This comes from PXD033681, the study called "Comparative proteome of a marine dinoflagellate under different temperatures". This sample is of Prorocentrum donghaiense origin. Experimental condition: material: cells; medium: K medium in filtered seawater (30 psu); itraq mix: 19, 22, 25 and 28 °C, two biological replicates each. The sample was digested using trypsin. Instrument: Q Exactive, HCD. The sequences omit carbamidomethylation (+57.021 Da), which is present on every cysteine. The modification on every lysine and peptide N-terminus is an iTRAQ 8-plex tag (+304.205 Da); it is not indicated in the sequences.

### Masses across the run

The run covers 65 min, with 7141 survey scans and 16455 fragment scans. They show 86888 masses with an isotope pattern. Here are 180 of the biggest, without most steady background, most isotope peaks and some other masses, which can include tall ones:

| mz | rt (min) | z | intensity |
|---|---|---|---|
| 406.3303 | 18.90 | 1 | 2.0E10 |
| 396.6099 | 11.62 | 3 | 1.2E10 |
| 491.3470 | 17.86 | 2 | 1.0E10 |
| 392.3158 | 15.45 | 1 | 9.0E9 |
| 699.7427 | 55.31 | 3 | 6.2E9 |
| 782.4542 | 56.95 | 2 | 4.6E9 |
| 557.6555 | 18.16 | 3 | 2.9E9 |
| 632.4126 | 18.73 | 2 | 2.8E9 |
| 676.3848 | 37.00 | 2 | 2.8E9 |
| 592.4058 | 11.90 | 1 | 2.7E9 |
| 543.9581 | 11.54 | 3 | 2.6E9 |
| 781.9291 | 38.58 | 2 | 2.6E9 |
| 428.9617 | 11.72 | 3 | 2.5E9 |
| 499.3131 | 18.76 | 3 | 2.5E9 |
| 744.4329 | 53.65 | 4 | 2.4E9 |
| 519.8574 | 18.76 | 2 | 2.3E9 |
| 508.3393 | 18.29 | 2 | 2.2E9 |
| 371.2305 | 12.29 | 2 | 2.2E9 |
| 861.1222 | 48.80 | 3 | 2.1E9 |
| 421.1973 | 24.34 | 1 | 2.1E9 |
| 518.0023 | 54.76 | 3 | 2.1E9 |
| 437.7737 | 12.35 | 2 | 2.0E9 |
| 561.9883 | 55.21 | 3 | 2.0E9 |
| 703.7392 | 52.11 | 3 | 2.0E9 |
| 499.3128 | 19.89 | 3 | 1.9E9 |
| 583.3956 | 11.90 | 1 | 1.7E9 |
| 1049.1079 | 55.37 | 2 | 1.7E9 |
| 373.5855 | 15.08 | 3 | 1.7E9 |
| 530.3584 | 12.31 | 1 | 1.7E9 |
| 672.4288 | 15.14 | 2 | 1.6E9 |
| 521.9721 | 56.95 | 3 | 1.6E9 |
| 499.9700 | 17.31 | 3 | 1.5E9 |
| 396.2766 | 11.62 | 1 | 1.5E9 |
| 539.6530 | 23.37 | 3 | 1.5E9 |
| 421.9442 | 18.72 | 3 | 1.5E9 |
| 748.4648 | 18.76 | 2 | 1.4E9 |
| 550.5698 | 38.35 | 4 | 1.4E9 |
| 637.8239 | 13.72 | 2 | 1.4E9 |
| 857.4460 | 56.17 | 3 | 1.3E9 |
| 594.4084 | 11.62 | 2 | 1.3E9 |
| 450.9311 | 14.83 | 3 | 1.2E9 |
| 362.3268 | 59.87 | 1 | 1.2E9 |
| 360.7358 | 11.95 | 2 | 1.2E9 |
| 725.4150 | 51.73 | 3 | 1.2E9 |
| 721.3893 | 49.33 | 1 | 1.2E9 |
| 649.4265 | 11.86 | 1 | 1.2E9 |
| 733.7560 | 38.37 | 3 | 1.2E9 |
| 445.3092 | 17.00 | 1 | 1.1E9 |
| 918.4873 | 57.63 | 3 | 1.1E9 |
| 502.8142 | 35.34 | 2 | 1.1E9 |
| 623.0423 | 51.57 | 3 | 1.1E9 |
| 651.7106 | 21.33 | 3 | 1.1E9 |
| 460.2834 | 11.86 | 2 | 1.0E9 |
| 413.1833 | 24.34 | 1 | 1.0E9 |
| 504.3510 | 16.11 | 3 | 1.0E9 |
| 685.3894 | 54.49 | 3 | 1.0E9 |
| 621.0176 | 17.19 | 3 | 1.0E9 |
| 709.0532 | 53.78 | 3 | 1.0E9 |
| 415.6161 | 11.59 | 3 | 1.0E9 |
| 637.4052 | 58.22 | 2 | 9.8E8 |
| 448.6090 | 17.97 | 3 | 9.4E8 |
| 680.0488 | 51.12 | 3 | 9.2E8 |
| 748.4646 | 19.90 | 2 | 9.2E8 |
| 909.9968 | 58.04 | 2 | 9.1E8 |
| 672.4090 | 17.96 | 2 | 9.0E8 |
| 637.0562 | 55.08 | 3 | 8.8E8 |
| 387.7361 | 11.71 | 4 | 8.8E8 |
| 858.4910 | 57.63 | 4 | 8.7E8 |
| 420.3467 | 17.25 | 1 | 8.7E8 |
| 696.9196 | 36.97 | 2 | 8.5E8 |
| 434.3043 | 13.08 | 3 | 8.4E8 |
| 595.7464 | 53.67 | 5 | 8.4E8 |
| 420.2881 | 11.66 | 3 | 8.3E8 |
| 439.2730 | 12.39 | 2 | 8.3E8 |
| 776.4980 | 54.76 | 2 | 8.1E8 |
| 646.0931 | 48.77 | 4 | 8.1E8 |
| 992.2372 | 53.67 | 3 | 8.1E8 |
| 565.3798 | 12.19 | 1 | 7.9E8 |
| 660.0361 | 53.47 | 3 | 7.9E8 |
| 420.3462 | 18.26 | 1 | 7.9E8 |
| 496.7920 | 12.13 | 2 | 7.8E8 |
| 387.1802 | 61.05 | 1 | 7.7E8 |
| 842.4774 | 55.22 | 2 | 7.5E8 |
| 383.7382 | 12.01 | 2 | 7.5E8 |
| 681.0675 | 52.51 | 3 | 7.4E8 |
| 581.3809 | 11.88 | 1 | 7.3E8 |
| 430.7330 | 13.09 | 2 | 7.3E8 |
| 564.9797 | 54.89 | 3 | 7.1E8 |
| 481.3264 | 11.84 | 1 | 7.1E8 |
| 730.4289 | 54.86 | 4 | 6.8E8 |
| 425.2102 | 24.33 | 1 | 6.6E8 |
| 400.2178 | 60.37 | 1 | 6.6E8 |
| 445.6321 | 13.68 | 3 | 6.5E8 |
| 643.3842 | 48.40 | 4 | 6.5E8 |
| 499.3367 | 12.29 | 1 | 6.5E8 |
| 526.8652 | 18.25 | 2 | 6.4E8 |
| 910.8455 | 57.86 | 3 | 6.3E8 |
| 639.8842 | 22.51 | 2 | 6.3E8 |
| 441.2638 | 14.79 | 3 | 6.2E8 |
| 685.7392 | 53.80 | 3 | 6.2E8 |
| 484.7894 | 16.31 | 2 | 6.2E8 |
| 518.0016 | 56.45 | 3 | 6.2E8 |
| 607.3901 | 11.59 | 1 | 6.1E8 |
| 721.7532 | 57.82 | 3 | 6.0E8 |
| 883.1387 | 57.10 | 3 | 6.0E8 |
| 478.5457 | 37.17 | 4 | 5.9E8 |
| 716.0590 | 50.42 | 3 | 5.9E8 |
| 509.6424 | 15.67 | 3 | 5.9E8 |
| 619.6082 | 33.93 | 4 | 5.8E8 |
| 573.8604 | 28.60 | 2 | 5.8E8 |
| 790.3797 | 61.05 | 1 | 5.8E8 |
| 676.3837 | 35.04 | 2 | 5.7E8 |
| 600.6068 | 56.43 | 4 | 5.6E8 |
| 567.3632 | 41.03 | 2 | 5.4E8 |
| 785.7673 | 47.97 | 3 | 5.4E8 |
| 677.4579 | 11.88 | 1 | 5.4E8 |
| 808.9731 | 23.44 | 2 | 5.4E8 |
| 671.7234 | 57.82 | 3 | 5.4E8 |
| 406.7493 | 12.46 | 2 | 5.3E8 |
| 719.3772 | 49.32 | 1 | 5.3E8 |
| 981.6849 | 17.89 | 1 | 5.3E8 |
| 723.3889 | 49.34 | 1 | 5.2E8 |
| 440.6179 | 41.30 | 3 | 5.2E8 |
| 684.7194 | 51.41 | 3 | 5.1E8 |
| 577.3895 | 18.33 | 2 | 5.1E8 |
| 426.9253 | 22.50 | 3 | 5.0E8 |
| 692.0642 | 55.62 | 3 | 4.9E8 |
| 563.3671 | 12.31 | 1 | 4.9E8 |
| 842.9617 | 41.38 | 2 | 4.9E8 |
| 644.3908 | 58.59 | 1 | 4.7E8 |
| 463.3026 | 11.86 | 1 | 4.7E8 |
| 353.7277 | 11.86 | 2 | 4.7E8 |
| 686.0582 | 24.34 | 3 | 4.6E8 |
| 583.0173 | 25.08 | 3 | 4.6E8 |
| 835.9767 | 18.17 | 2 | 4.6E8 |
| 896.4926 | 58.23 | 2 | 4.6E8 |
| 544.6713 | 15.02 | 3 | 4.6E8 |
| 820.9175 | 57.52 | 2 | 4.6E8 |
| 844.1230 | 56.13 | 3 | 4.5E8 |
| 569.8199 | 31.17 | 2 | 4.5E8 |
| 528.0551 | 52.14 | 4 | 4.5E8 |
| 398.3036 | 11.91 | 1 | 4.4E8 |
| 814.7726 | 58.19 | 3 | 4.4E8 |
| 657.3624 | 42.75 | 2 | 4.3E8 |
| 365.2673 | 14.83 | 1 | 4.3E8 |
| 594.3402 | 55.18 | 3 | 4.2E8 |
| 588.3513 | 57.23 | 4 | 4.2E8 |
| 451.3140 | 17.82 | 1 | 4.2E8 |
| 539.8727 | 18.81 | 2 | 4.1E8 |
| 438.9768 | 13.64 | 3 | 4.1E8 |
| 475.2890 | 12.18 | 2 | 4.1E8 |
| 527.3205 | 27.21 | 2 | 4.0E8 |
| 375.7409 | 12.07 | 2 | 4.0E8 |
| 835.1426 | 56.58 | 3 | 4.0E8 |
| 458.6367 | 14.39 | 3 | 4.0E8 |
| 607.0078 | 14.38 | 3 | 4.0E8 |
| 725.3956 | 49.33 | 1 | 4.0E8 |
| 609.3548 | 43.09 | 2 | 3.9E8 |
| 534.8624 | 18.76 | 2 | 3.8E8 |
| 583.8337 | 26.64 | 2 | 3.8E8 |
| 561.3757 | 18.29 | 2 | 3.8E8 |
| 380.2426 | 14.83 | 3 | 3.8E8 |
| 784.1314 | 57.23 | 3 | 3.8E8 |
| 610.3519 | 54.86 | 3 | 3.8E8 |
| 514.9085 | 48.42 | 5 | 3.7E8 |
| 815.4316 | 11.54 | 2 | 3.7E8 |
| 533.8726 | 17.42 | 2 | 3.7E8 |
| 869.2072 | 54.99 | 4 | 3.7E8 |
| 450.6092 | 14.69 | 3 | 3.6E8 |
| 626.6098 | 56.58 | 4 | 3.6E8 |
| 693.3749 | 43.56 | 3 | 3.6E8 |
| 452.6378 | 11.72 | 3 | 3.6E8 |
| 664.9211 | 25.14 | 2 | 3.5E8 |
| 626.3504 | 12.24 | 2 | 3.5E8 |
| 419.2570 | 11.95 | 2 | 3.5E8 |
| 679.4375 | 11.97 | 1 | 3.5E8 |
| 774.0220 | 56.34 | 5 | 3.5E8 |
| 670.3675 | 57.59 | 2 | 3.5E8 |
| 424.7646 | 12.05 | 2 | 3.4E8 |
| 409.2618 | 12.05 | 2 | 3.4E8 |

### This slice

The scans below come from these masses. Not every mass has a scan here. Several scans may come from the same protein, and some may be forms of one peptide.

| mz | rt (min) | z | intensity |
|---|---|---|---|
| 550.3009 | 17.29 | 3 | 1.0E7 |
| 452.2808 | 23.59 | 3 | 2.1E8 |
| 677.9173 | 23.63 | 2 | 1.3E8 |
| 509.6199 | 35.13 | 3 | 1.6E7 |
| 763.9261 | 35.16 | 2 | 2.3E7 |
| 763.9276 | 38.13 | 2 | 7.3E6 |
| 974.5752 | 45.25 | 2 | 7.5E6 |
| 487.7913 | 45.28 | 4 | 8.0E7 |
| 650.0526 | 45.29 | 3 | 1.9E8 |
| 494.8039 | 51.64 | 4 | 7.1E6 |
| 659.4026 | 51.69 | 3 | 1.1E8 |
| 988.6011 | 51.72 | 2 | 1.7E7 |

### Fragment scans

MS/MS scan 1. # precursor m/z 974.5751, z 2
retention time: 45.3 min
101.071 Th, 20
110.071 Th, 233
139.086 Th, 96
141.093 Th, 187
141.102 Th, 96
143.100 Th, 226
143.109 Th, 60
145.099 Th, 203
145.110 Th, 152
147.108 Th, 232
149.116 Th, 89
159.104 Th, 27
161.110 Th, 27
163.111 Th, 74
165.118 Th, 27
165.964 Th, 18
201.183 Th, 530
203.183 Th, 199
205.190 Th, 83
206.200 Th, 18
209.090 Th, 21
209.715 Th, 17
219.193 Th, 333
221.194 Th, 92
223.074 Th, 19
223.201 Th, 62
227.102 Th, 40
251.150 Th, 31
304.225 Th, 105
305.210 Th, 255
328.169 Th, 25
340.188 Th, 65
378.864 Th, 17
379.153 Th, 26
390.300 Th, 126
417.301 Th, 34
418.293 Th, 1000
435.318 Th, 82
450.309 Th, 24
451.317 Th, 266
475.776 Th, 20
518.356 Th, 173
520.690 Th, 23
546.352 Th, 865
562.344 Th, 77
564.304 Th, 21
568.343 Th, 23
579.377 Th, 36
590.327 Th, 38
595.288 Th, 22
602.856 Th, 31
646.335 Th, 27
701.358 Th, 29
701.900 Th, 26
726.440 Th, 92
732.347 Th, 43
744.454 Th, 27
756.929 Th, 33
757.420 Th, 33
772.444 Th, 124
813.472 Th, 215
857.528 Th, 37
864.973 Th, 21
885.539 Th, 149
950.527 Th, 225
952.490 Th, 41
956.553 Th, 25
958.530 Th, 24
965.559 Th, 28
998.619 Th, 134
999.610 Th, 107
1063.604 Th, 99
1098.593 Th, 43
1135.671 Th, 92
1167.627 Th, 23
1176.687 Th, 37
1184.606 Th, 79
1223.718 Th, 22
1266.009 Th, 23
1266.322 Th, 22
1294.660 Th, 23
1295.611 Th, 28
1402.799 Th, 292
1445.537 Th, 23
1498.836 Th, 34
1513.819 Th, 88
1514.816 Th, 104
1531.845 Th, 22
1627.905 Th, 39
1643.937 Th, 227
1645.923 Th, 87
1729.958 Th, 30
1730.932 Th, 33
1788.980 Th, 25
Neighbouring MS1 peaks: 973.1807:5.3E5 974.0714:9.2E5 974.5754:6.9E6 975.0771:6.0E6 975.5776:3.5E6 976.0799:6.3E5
Ranked matches:
- LQPELLHSFQK (firm, 99%)
Matched peaks: 418.293: b1, 546.352: b2, 1402.799: y9, 451.317: y1, 305.210: cleaved tag, 110.071: imm H, 950.527: y5, 813.472: y4, 518.356: a2, 885.539: b5, 998.619: b6, 390.300: a1, 772.444: b4, 1514.816: y10-NH3 M+1, 1063.604: y6, 726.440: y3, 1135.671: b7, 1513.819: y10-NH3, 562.344: y2-NH3, 340.188: internal PEL, 227.102: internal PE, 590.327: internal PELLH, 1176.687: y7, 579.377: y2, 757.420: y10-NH3(2+), 756.929: y10-H2O(2+), 251.150: internal LH, 602.856: b8-H2O(2+), 965.559: p-H2O(2+), 744.454: a4, 701.900: y9(2+), 568.343: b7(2+), 209.090: internal PE-H2O, 475.776: y5(2+), 101.071: imm Q

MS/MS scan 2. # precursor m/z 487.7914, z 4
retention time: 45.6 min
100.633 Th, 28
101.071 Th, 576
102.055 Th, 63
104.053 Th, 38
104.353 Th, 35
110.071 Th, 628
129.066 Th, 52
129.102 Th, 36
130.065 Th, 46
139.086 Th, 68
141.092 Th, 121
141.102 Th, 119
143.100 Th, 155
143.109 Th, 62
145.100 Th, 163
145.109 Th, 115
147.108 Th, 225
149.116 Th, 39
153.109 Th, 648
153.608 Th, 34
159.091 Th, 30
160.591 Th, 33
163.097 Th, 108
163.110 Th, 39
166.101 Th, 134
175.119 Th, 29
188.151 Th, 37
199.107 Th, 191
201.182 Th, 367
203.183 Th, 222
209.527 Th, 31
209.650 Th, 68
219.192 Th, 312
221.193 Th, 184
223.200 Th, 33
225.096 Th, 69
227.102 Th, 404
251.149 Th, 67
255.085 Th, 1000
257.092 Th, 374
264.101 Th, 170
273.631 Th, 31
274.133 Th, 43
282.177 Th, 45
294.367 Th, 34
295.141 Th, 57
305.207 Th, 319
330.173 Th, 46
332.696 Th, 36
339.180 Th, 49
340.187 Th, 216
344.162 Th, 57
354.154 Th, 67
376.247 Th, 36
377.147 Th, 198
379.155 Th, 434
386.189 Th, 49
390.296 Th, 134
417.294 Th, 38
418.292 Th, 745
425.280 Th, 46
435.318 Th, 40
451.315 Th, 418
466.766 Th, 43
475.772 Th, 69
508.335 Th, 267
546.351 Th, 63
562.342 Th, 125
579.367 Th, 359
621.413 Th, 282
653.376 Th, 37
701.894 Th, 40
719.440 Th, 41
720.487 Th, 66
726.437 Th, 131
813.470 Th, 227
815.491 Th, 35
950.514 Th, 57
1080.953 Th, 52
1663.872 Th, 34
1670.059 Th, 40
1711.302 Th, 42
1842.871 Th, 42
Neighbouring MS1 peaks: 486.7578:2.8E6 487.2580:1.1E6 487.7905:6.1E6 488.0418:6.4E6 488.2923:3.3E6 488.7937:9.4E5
Same neutral mass as scan 1, in a different charge state and at about the same time. The peaks in common include that scan's b2, y1, y2, y3, y4, y5, y5(2+) and y9(2+).
Ranked matches:
- LQPELLHSFQK (firm, 99%)
Matched peaks: 418.292: b1, 110.071: imm H, 101.071: imm Q, 451.315: y1, 579.367: y2, 813.470: y4, 390.296: a1, 726.437: y3, 562.342: y2-NH3, 475.772: y5(2+), 546.351: b2, 102.055: imm E, 950.514: y5, 466.766: y5-H2O(2+), 701.894: y9(2+), 653.376: y8(2+)

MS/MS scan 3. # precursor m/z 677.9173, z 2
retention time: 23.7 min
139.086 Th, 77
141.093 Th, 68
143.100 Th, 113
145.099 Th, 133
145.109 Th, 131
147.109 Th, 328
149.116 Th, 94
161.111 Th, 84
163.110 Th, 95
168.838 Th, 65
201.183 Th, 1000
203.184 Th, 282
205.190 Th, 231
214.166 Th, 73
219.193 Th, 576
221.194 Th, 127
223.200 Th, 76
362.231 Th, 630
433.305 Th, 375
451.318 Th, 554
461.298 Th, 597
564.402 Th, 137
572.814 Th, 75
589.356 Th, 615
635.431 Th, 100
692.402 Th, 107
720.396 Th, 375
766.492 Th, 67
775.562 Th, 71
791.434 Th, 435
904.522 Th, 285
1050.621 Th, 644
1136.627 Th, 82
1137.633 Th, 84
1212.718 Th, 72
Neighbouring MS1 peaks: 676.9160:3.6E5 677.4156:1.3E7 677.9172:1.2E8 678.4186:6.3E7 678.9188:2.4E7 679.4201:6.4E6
Ranked matches:
- GVQMAIK (firm, 99%)
Matched peaks: 362.231: b1, 589.356: b3, 461.298: b2, 451.318: y1, 791.434: b5, 720.396: b4, 433.305: a2, 904.522: b6, 564.402: y2, 692.402: a4, 635.431: y3, 766.492: y4

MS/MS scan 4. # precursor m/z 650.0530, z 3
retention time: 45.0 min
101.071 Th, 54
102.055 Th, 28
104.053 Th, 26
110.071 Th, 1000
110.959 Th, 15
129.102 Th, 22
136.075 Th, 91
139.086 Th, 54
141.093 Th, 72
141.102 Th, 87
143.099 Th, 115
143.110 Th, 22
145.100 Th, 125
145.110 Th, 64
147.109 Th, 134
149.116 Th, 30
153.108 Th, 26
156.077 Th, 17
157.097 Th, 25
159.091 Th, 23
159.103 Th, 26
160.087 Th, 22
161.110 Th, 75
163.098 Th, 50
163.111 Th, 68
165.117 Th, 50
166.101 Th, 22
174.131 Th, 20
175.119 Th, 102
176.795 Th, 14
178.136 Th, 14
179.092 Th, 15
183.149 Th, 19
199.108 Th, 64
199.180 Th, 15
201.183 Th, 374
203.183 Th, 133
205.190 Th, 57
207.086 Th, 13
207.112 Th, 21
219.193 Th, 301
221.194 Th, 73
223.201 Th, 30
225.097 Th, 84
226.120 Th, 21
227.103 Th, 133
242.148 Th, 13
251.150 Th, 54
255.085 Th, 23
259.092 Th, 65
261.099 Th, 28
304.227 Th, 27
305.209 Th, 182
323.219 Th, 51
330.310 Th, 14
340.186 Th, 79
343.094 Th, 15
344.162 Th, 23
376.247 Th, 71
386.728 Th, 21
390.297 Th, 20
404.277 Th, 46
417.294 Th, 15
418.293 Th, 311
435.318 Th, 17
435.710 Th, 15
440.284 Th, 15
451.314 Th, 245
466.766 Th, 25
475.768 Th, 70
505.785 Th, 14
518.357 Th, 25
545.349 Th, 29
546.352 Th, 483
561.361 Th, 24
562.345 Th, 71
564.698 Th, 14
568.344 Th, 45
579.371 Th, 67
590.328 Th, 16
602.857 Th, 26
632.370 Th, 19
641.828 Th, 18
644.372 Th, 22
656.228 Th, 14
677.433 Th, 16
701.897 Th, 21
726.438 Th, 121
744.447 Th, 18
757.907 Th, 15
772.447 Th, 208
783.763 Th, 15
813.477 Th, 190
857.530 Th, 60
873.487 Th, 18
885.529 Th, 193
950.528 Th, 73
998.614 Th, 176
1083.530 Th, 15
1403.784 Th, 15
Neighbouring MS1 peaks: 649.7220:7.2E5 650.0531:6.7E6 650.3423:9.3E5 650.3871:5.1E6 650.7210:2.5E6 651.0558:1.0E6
Same neutral mass as scan 2, at another charge. The peaks in common include that scan's b2, y1, y2, y3, y4, y5, y5(2+) and y9(2+).
Ranked matches:
- LQPELLHSFQK (firm, 99%)
Matched peaks: 110.071: imm H, 546.352: b2, 418.293: b1, 451.314: y1, 772.447: b4, 885.529: b5, 813.477: y4, 305.209: cleaved tag, 998.614: b6, 227.103: internal PE, 726.438: y3, 225.097: internal HS, 340.186: internal PEL, 950.528: y5, 562.345: y2-NH3, 475.768: y5(2+), 579.371: y2, 199.108: internal PE-CO, 857.530: a5, 101.071: imm Q, 251.150: internal LH, 568.344: b7(2+), 102.055: imm E, 518.357: a2, 466.766: y5-H2O(2+), 561.361: y2-H2O, 644.372: p-NH3(3+), 701.897: y9(2+), 390.297: a1, 744.447: a4, 590.328: internal PELLH, 207.086: internal HS-H2O

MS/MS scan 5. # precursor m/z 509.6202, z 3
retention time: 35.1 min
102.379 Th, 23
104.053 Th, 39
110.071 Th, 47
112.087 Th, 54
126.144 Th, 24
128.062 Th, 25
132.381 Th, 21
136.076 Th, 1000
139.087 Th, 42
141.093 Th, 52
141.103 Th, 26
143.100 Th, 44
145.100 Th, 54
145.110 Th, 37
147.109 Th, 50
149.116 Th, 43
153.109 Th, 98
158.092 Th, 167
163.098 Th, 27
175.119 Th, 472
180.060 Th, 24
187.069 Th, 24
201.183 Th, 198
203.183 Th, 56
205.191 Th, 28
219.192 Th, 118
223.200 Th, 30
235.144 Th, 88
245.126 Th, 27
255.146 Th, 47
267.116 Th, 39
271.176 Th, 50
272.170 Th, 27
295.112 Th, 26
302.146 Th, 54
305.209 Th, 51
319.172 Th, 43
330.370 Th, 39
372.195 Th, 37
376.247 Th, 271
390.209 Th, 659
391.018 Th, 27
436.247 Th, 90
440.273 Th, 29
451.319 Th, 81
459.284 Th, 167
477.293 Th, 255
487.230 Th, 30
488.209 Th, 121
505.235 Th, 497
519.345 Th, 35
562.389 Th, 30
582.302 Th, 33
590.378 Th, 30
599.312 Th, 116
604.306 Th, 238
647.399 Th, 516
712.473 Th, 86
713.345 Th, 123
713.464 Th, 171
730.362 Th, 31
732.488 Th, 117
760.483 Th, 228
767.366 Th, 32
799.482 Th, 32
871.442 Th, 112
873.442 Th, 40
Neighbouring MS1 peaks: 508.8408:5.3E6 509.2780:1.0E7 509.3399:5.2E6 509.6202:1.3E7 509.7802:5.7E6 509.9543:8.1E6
Ranked matches:
- ATLGLYVN(deam)AGSR (firm, 99%)
Matched peaks: 136.076: imm Y, 390.209: y4, 647.399: b4, 505.235: y5, 175.119: y1, 376.247: b1, 477.293: b2, 604.306: y6, 760.483: b5, 158.092: y1-NH3, 459.284: b2-H2O, 488.209: y5-NH3, 732.488: a5, 302.146: y3-NH3, 112.087: imm R-NH3, 305.209: cleaved tag, 319.172: y3, 372.195: y4-H2O, 767.366: y7, 590.378: b3, 487.230: y5-H2O, 562.389: a3, 245.126: y2-NH3, 187.069: internal N(deam)A

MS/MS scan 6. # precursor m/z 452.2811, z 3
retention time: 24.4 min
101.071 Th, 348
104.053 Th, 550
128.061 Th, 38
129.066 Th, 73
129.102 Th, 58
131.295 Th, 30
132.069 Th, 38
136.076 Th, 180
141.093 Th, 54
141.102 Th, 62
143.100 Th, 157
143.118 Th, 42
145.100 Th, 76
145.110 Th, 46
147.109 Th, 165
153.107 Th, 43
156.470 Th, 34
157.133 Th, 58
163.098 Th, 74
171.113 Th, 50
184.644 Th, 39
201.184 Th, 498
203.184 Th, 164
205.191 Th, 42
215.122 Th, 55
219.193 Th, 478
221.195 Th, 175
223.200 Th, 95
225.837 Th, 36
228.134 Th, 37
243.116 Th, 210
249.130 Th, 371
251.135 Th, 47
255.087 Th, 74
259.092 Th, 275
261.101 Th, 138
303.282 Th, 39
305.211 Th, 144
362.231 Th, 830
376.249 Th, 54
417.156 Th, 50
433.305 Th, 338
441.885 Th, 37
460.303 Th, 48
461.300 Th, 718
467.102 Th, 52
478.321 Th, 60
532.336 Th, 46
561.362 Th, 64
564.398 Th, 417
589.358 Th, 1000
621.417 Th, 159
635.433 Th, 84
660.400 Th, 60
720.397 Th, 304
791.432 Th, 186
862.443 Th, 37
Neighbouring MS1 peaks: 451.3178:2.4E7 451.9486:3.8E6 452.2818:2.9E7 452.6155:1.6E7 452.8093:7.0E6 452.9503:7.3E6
Same neutral mass as scan 3, in a different charge state. Recurring here: scan 3's b1, b2, b3, b4, b5, y2 and y3.
Ranked matches:
- GVQMAIK (good, 90%)
Matched peaks: 589.358: b3, 362.231: b1, 461.300: b2, 104.053: imm M, 564.398: y2, 101.071: imm Q, 433.305: a2, 720.397: b4, 791.432: b5, 305.211: cleaved tag, 635.433: y3, 561.362: a3, 228.134: internal VQ

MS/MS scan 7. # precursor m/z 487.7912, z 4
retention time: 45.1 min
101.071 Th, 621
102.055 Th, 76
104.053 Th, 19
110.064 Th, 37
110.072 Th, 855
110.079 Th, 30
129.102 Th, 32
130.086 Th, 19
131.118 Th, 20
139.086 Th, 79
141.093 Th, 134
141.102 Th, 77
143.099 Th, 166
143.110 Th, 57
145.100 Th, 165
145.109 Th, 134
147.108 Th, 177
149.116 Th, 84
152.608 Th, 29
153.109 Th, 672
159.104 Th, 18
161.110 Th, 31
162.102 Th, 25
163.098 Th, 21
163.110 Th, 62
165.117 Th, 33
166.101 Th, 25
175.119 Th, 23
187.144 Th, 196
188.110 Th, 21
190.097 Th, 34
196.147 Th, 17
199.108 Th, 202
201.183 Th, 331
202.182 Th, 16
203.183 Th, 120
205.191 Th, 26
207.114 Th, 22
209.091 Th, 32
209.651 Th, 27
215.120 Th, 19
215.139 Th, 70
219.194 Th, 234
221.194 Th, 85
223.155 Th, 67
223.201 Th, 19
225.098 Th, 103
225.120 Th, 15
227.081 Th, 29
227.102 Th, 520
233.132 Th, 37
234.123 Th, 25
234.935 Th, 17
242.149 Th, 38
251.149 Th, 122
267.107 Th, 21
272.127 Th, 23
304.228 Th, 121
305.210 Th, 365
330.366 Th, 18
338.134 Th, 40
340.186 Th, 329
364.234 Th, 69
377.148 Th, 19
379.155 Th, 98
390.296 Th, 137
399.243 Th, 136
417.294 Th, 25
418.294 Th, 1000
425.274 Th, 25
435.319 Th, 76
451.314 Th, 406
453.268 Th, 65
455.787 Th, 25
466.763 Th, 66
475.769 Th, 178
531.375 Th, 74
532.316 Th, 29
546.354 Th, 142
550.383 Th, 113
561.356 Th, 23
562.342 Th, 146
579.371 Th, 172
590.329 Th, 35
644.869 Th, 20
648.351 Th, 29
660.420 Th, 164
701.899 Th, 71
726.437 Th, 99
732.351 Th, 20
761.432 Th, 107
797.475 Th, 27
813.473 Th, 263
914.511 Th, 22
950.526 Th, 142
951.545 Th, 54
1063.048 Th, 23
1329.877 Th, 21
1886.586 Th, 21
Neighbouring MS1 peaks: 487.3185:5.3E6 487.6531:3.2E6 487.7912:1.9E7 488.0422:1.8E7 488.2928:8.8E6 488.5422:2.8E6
Same neutral mass as scan 1, at another charge and at about the same time. Recurring here: scan 1's b2, y1, y2, y3, y4, y5, y5(2+) and y9(2+).
Ranked matches:
- LQPELLHSFQK (firm, 99%)
Matched peaks: 418.294: b1, 110.072: imm H, 101.071: imm Q, 451.314: y1, 305.210: cleaved tag, 340.186: internal PEL, 813.473: y4, 475.769: y5(2+), 579.371: y2, 562.342: y2-NH3, 546.354: b2, 950.526: y5, 390.296: a1, 726.437: y3, 102.055: imm E, 701.899: y9(2+), 364.234: internal LLH, 466.763: y5-H2O(2+), 453.268: internal PELL, 590.329: internal PELLH, 532.316: y6(2+), 644.869: y8-NH3(2+)

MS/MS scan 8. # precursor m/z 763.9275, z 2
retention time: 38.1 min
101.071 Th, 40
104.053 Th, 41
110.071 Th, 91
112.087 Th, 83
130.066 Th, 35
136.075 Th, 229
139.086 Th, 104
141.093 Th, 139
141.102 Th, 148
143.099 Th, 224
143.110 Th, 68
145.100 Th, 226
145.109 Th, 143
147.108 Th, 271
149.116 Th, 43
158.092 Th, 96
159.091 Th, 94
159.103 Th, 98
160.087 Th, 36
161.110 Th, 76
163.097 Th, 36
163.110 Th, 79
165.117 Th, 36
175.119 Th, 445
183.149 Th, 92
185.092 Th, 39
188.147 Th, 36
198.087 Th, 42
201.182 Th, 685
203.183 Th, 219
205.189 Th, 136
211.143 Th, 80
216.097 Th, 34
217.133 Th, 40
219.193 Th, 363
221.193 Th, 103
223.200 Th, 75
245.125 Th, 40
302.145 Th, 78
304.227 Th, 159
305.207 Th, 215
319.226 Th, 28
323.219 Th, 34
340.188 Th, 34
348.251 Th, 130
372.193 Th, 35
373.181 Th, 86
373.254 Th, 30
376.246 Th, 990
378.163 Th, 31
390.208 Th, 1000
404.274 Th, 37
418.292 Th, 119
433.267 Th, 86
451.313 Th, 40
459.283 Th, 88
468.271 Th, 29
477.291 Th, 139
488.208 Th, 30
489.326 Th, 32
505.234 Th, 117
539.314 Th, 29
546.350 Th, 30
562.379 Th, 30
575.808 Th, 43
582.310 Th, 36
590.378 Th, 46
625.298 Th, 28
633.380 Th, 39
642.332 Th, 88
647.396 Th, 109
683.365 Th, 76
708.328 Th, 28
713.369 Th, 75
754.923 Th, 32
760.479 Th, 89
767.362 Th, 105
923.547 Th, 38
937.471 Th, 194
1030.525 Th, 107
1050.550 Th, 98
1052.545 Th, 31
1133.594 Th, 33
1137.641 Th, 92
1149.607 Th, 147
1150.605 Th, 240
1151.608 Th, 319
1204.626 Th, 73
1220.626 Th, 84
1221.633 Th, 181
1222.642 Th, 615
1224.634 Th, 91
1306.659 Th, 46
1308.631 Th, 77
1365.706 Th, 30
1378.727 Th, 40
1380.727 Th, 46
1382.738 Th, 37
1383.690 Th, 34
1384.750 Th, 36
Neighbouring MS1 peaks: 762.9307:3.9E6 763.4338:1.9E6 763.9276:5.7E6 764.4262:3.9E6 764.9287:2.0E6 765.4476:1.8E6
Same neutral mass as scan 5, at another charge, but 3 min later. Shared peaks include that scan's b2, b3, b4, b5, y1, y4, y5 and y7.
Ranked matches:
- ATLGLYVN(deam)AGSR (firm, 99%)
Matched peaks: 390.208: y4, 376.246: b1, 175.119: y1, 1151.608: y11, 136.075: imm Y, 937.471: y9, 477.291: b2, 348.251: a1, 505.234: y5, 647.396: b4, 767.362: y7, 1050.550: y10, 158.092: y1-NH3, 1137.641: b8, 760.479: b5, 459.283: b2-H2O, 373.181: y4-NH3, 112.087: imm R-NH3, 302.145: y3-NH3, 590.378: b3, 198.087: internal AGS-H2O, 245.125: y2-NH3, 923.547: b6, 372.193: y4-H2O, 216.097: internal AGS, 1133.594: y11-H2O, 754.923: p-H2O(2+), 378.163: internal YVN(deam), 562.379: a3, 488.208: y5-NH3

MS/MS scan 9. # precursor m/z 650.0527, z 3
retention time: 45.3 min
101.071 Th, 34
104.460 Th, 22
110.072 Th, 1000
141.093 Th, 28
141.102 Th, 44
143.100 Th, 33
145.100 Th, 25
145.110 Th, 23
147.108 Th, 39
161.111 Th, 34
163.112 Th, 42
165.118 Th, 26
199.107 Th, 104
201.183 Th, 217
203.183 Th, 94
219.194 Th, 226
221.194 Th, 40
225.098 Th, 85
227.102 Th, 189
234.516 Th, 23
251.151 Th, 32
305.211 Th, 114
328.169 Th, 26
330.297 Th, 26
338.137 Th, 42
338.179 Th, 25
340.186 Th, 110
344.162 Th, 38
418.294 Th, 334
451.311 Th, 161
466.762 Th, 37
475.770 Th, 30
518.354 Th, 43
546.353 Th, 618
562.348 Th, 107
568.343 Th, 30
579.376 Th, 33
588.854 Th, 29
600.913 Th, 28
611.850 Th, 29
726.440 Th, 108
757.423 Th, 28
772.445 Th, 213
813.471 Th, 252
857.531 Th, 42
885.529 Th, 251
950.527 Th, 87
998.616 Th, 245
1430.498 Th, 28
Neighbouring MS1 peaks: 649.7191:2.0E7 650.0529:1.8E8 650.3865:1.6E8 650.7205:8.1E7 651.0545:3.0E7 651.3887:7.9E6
The same neutral mass as scan 2, in a different charge state and at about the same time. Shared peaks include that scan's b1, b2, y1, y2, y3, y4, y5 and y5(2+).
Ranked matches:
- LQPELLHSFQK (firm, 99%)
Matched peaks: 110.072: imm H, 546.353: b2, 418.294: b1, 813.471: y4, 885.529: b5, 998.616: b6, 772.445: b4, 227.102: internal PE, 451.311: y1, 305.211: cleaved tag, 340.186: internal PEL, 726.440: y3, 562.348: y2-NH3, 199.107: internal PE-CO, 950.527: y5, 225.098: internal HS, 518.354: a2, 857.531: a5, 466.762: y5-H2O(2+), 101.071: imm Q, 579.376: y2, 251.151: internal LH, 475.770: y5(2+), 568.343: b7(2+), 611.850: b8(2+), 588.854: y7(2+), 757.423: y10-NH3(2+), 338.179: internal LHS

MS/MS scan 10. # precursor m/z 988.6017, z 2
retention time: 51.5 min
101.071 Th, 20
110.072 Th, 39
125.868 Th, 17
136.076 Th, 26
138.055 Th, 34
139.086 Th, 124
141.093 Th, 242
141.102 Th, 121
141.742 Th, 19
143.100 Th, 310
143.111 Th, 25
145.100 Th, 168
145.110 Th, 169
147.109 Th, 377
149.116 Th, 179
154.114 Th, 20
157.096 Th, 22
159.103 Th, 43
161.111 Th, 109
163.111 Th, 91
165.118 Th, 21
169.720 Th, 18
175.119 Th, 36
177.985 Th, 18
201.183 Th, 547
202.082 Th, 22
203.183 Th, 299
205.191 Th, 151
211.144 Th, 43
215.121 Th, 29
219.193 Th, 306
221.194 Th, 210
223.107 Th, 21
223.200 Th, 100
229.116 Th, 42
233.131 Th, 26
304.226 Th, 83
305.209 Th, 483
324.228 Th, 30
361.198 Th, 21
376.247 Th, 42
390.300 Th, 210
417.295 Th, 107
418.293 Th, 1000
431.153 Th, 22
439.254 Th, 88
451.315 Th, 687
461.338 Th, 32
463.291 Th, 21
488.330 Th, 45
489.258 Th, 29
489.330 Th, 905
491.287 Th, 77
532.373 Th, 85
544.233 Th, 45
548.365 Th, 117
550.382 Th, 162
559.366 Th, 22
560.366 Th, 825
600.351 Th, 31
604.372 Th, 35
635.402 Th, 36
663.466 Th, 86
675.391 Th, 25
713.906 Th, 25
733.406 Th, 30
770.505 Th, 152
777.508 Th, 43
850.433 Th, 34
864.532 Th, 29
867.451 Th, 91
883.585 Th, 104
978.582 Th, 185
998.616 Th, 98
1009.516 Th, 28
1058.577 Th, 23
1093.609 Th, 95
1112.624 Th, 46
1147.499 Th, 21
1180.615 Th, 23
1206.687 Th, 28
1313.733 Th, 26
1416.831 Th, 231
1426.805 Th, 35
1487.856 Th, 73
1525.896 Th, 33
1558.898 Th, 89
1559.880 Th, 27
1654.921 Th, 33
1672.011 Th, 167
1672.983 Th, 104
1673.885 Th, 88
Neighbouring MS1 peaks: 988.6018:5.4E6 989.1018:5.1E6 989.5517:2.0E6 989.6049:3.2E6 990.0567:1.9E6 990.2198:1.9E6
Ranked matches:
- IAAPLIDNSNLVK (firm, 99%)
Matched peaks: 418.293: b1, 489.330: b2, 560.366: b3, 451.315: y1, 305.209: cleaved tag, 1416.831: y10, 390.300: a1, 978.582: y6, 550.382: y2, 770.505: b5, 883.585: b6, 998.616: b7, 1093.609: y7, 1558.898: y12, 439.254: internal PLID, 663.466: y3, 532.373: a3, 1487.856: y11, 211.144: internal PL, 777.508: y4, 229.116: internal ID, 1426.805: b11, 461.338: a2, 324.228: internal PLI, 864.532: y5, 1206.687: y8, 1313.733: b10, 202.082: internal NS

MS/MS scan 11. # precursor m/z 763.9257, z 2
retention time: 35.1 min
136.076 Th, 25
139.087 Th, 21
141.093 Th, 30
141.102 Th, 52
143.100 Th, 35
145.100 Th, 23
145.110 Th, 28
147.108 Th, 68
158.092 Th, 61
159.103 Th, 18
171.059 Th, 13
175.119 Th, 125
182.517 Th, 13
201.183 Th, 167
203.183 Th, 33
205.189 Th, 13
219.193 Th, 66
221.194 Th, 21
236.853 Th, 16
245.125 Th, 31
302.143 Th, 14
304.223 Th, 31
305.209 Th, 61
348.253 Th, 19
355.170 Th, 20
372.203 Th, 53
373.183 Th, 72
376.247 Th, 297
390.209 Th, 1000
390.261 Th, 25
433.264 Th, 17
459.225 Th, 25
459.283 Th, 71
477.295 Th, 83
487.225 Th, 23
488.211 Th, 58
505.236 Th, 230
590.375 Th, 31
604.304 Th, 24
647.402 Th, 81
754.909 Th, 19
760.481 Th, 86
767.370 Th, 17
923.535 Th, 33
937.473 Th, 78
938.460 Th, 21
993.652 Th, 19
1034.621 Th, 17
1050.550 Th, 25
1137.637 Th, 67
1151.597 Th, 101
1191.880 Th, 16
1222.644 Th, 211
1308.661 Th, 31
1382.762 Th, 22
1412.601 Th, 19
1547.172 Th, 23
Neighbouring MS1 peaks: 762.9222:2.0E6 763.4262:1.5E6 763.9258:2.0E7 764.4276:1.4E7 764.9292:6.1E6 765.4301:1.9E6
The same neutral mass as scan 5, at another charge and at about the same time. Recurring here: that scan's b3, b4, b5, y1, y4, y5, y6 and y7.
Ranked matches:
- ATLGLYVN(deam)AGSR (firm, 99%)
Matched peaks: 390.209: y4, 376.247: b1, 505.236: y5, 175.119: y1, 1151.597: y11, 760.481: b5, 477.295: b2, 647.402: b4, 937.473: y9, 373.183: y4-NH3, 459.283: b2-H2O, 1137.637: b8, 158.092: y1-NH3, 305.209: cleaved tag, 488.211: y5-NH3, 372.203: y4-H2O, 923.535: b6, 245.125: y2-NH3, 590.375: b3, 1050.550: y10, 136.076: imm Y, 604.304: y6, 487.225: y5-H2O, 754.909: p-H2O(2+), 348.253: a1, 767.370: y7, 302.143: y3-NH3

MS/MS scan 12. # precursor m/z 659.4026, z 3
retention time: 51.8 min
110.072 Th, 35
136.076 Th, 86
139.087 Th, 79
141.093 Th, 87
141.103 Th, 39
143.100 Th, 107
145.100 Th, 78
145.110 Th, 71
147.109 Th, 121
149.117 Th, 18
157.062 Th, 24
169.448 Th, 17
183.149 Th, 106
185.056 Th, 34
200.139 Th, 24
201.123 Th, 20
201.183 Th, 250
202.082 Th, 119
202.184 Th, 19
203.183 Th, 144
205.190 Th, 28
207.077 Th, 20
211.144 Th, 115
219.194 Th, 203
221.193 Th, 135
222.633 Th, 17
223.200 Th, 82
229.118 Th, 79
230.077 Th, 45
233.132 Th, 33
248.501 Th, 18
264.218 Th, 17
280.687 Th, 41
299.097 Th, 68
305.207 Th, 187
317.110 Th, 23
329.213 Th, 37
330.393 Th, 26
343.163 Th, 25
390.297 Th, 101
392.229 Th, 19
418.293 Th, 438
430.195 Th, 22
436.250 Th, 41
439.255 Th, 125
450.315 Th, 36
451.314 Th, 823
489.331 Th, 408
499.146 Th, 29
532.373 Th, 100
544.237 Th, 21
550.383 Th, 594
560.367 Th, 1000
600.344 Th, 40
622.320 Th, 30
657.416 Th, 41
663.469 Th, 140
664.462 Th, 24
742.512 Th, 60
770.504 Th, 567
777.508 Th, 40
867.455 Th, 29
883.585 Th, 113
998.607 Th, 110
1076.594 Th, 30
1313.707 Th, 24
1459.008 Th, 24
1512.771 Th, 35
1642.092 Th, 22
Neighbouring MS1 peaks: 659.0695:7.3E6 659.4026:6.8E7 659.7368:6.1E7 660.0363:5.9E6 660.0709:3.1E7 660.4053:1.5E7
Same neutral mass as scan 10, at another charge and at about the same time. Shared peaks include that scan's b3, b5, b6, b7, y1, y2, y3 and y4.
Ranked matches:
- IAAPLIDNSNLVK (firm, 99%)
Matched peaks: 560.367: b3, 451.314: y1, 550.383: y2, 770.504: b5, 418.293: b1, 489.331: b2, 663.469: y3, 439.255: internal PLID, 202.082: internal NS, 211.144: internal PL, 883.585: b6, 998.607: b7, 183.149: internal PL-CO, 390.297: a1, 532.373: a3, 229.118: internal ID, 299.097: internal DNS-H2O, 742.512: a5, 230.077: internal DN, 657.416: b4, 777.508: y4, 317.110: internal DNS, 201.123: internal ID-CO

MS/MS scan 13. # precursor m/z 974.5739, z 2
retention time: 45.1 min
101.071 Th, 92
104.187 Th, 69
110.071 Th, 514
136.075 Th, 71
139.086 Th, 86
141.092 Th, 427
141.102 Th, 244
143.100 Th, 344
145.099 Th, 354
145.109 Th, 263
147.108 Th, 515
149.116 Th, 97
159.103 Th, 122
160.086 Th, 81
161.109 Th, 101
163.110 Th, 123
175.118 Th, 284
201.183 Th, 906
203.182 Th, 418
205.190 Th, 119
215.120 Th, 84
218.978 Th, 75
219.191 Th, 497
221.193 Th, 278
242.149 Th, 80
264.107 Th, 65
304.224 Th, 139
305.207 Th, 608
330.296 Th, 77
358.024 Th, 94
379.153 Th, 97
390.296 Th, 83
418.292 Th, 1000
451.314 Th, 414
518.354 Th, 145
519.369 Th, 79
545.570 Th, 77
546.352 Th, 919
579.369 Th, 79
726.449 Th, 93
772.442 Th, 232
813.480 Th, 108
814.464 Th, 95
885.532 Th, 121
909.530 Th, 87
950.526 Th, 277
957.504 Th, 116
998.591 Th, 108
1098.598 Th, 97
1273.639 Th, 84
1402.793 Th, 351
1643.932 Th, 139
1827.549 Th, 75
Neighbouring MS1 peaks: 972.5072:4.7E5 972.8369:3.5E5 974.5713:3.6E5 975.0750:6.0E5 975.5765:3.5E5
The same precursor as scan 1 and at about the same time. The peaks in common include that scan's b4, b5, y1, y2, y3, y4, y5 and y9.
Ranked matches:
- LQPELLHSFQK (firm, 99%)
Matched peaks: 418.292: b1, 546.352: b2, 110.071: imm H, 451.314: y1, 1402.793: y9, 950.526: y5, 772.442: b4, 518.354: a2, 885.532: b5, 998.591: b6, 813.480: y4, 726.449: y3, 101.071: imm Q, 390.296: a1, 579.369: y2

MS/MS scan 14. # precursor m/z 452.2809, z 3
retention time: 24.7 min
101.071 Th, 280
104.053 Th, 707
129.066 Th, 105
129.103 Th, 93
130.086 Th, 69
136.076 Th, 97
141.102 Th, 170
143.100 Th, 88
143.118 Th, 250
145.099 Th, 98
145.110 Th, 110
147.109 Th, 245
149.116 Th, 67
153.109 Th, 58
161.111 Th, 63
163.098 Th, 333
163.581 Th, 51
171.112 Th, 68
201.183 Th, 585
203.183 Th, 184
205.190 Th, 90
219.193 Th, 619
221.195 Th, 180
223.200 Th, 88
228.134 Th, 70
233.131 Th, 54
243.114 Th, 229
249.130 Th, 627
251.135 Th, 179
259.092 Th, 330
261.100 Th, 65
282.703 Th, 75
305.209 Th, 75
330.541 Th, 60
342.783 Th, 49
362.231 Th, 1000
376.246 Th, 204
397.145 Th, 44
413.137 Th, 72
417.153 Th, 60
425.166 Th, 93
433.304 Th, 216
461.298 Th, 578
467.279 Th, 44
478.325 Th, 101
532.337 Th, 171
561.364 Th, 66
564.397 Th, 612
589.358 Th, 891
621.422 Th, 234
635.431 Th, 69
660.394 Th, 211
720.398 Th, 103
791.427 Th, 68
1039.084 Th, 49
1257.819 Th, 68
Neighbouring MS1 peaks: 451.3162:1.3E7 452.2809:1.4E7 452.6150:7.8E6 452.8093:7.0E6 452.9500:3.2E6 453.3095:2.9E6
Same precursor as scan 6 and at about the same time. Shared peaks include that scan's b1, b2, b3, b4, b5, y2 and y3.
Ranked matches:
- GVQMAIK (good, 90%)
Matched peaks: 362.231: b1, 589.358: b3, 104.053: imm M, 564.397: y2, 461.298: b2, 101.071: imm Q, 433.304: a2, 720.398: b4, 282.703: y2(2+), 305.209: cleaved tag, 635.431: y3, 791.427: b5, 561.364: a3

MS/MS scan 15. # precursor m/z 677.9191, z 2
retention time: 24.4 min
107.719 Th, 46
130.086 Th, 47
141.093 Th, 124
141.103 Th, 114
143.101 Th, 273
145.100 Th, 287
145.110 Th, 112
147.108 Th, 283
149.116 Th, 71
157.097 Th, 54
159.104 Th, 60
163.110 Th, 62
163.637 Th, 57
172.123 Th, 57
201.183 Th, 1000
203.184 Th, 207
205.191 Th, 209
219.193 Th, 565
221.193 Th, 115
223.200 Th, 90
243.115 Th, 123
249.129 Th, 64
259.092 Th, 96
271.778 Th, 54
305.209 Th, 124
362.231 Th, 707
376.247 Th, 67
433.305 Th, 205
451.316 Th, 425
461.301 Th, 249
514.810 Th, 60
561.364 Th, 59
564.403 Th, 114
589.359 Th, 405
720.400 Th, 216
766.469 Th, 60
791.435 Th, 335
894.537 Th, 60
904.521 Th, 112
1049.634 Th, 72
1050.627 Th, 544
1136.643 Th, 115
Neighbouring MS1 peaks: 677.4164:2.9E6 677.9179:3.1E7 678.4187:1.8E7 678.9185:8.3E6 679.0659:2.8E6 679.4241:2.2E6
Same neutral mass as scan 6, at another charge and at about the same time. Recurring here: that scan's b1, b2, b3, b4, b5 and y2.
Ranked matches:
- GVQMAIK (firm, 98%)
Matched peaks: 362.231: b1, 451.316: y1, 589.359: b3, 791.435: b5, 461.301: b2, 720.400: b4, 433.305: a2, 564.403: y2, 904.521: b6, 766.469: y4, 894.537: y5, 561.364: a3

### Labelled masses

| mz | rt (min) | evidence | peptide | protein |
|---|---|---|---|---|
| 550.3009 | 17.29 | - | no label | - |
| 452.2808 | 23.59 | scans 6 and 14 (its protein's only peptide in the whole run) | GVQMAIK | Uncharacterized protein (A0A7S2TDK0) (rests on one peptide) |
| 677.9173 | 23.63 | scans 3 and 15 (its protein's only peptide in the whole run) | GVQMAIK | Uncharacterized protein (A0A7S2TDK0) (rests on one peptide) |
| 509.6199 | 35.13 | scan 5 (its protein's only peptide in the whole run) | ATLGLYVN(deam)AGSR | Mitochondrial-processing peptidase subunit alpha (A0ABN9RM74) (rests on one peptide) |
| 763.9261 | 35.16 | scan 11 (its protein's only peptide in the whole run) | ATLGLYVN(deam)AGSR | Mitochondrial-processing peptidase subunit alpha (A0ABN9RM74) (rests on one peptide) |
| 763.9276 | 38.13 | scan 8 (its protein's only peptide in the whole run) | ATLGLYVN(deam)AGSR | Mitochondrial-processing peptidase subunit alpha (A0ABN9RM74) (rests on one peptide) |
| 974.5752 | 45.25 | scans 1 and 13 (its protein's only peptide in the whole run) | LQPELLHSFQK | fructose-bisphosphate aldolase (A0ABN9X038) (rests on one peptide) |
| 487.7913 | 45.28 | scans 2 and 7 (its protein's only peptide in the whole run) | LQPELLHSFQK | fructose-bisphosphate aldolase (A0ABN9X038) (rests on one peptide) |
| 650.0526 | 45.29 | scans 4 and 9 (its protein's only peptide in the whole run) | LQPELLHSFQK | fructose-bisphosphate aldolase (A0ABN9X038) (rests on one peptide) |
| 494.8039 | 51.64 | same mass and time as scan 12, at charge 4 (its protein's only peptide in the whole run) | IAAPLIDNSNLVK | Subtilisin (A0ABN9SAC2) (rests on one peptide) |
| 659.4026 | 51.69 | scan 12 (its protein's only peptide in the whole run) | IAAPLIDNSNLVK | Subtilisin (A0ABN9SAC2) (rests on one peptide) |
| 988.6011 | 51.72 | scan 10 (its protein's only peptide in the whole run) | IAAPLIDNSNLVK | Subtilisin (A0ABN9SAC2) (rests on one peptide) |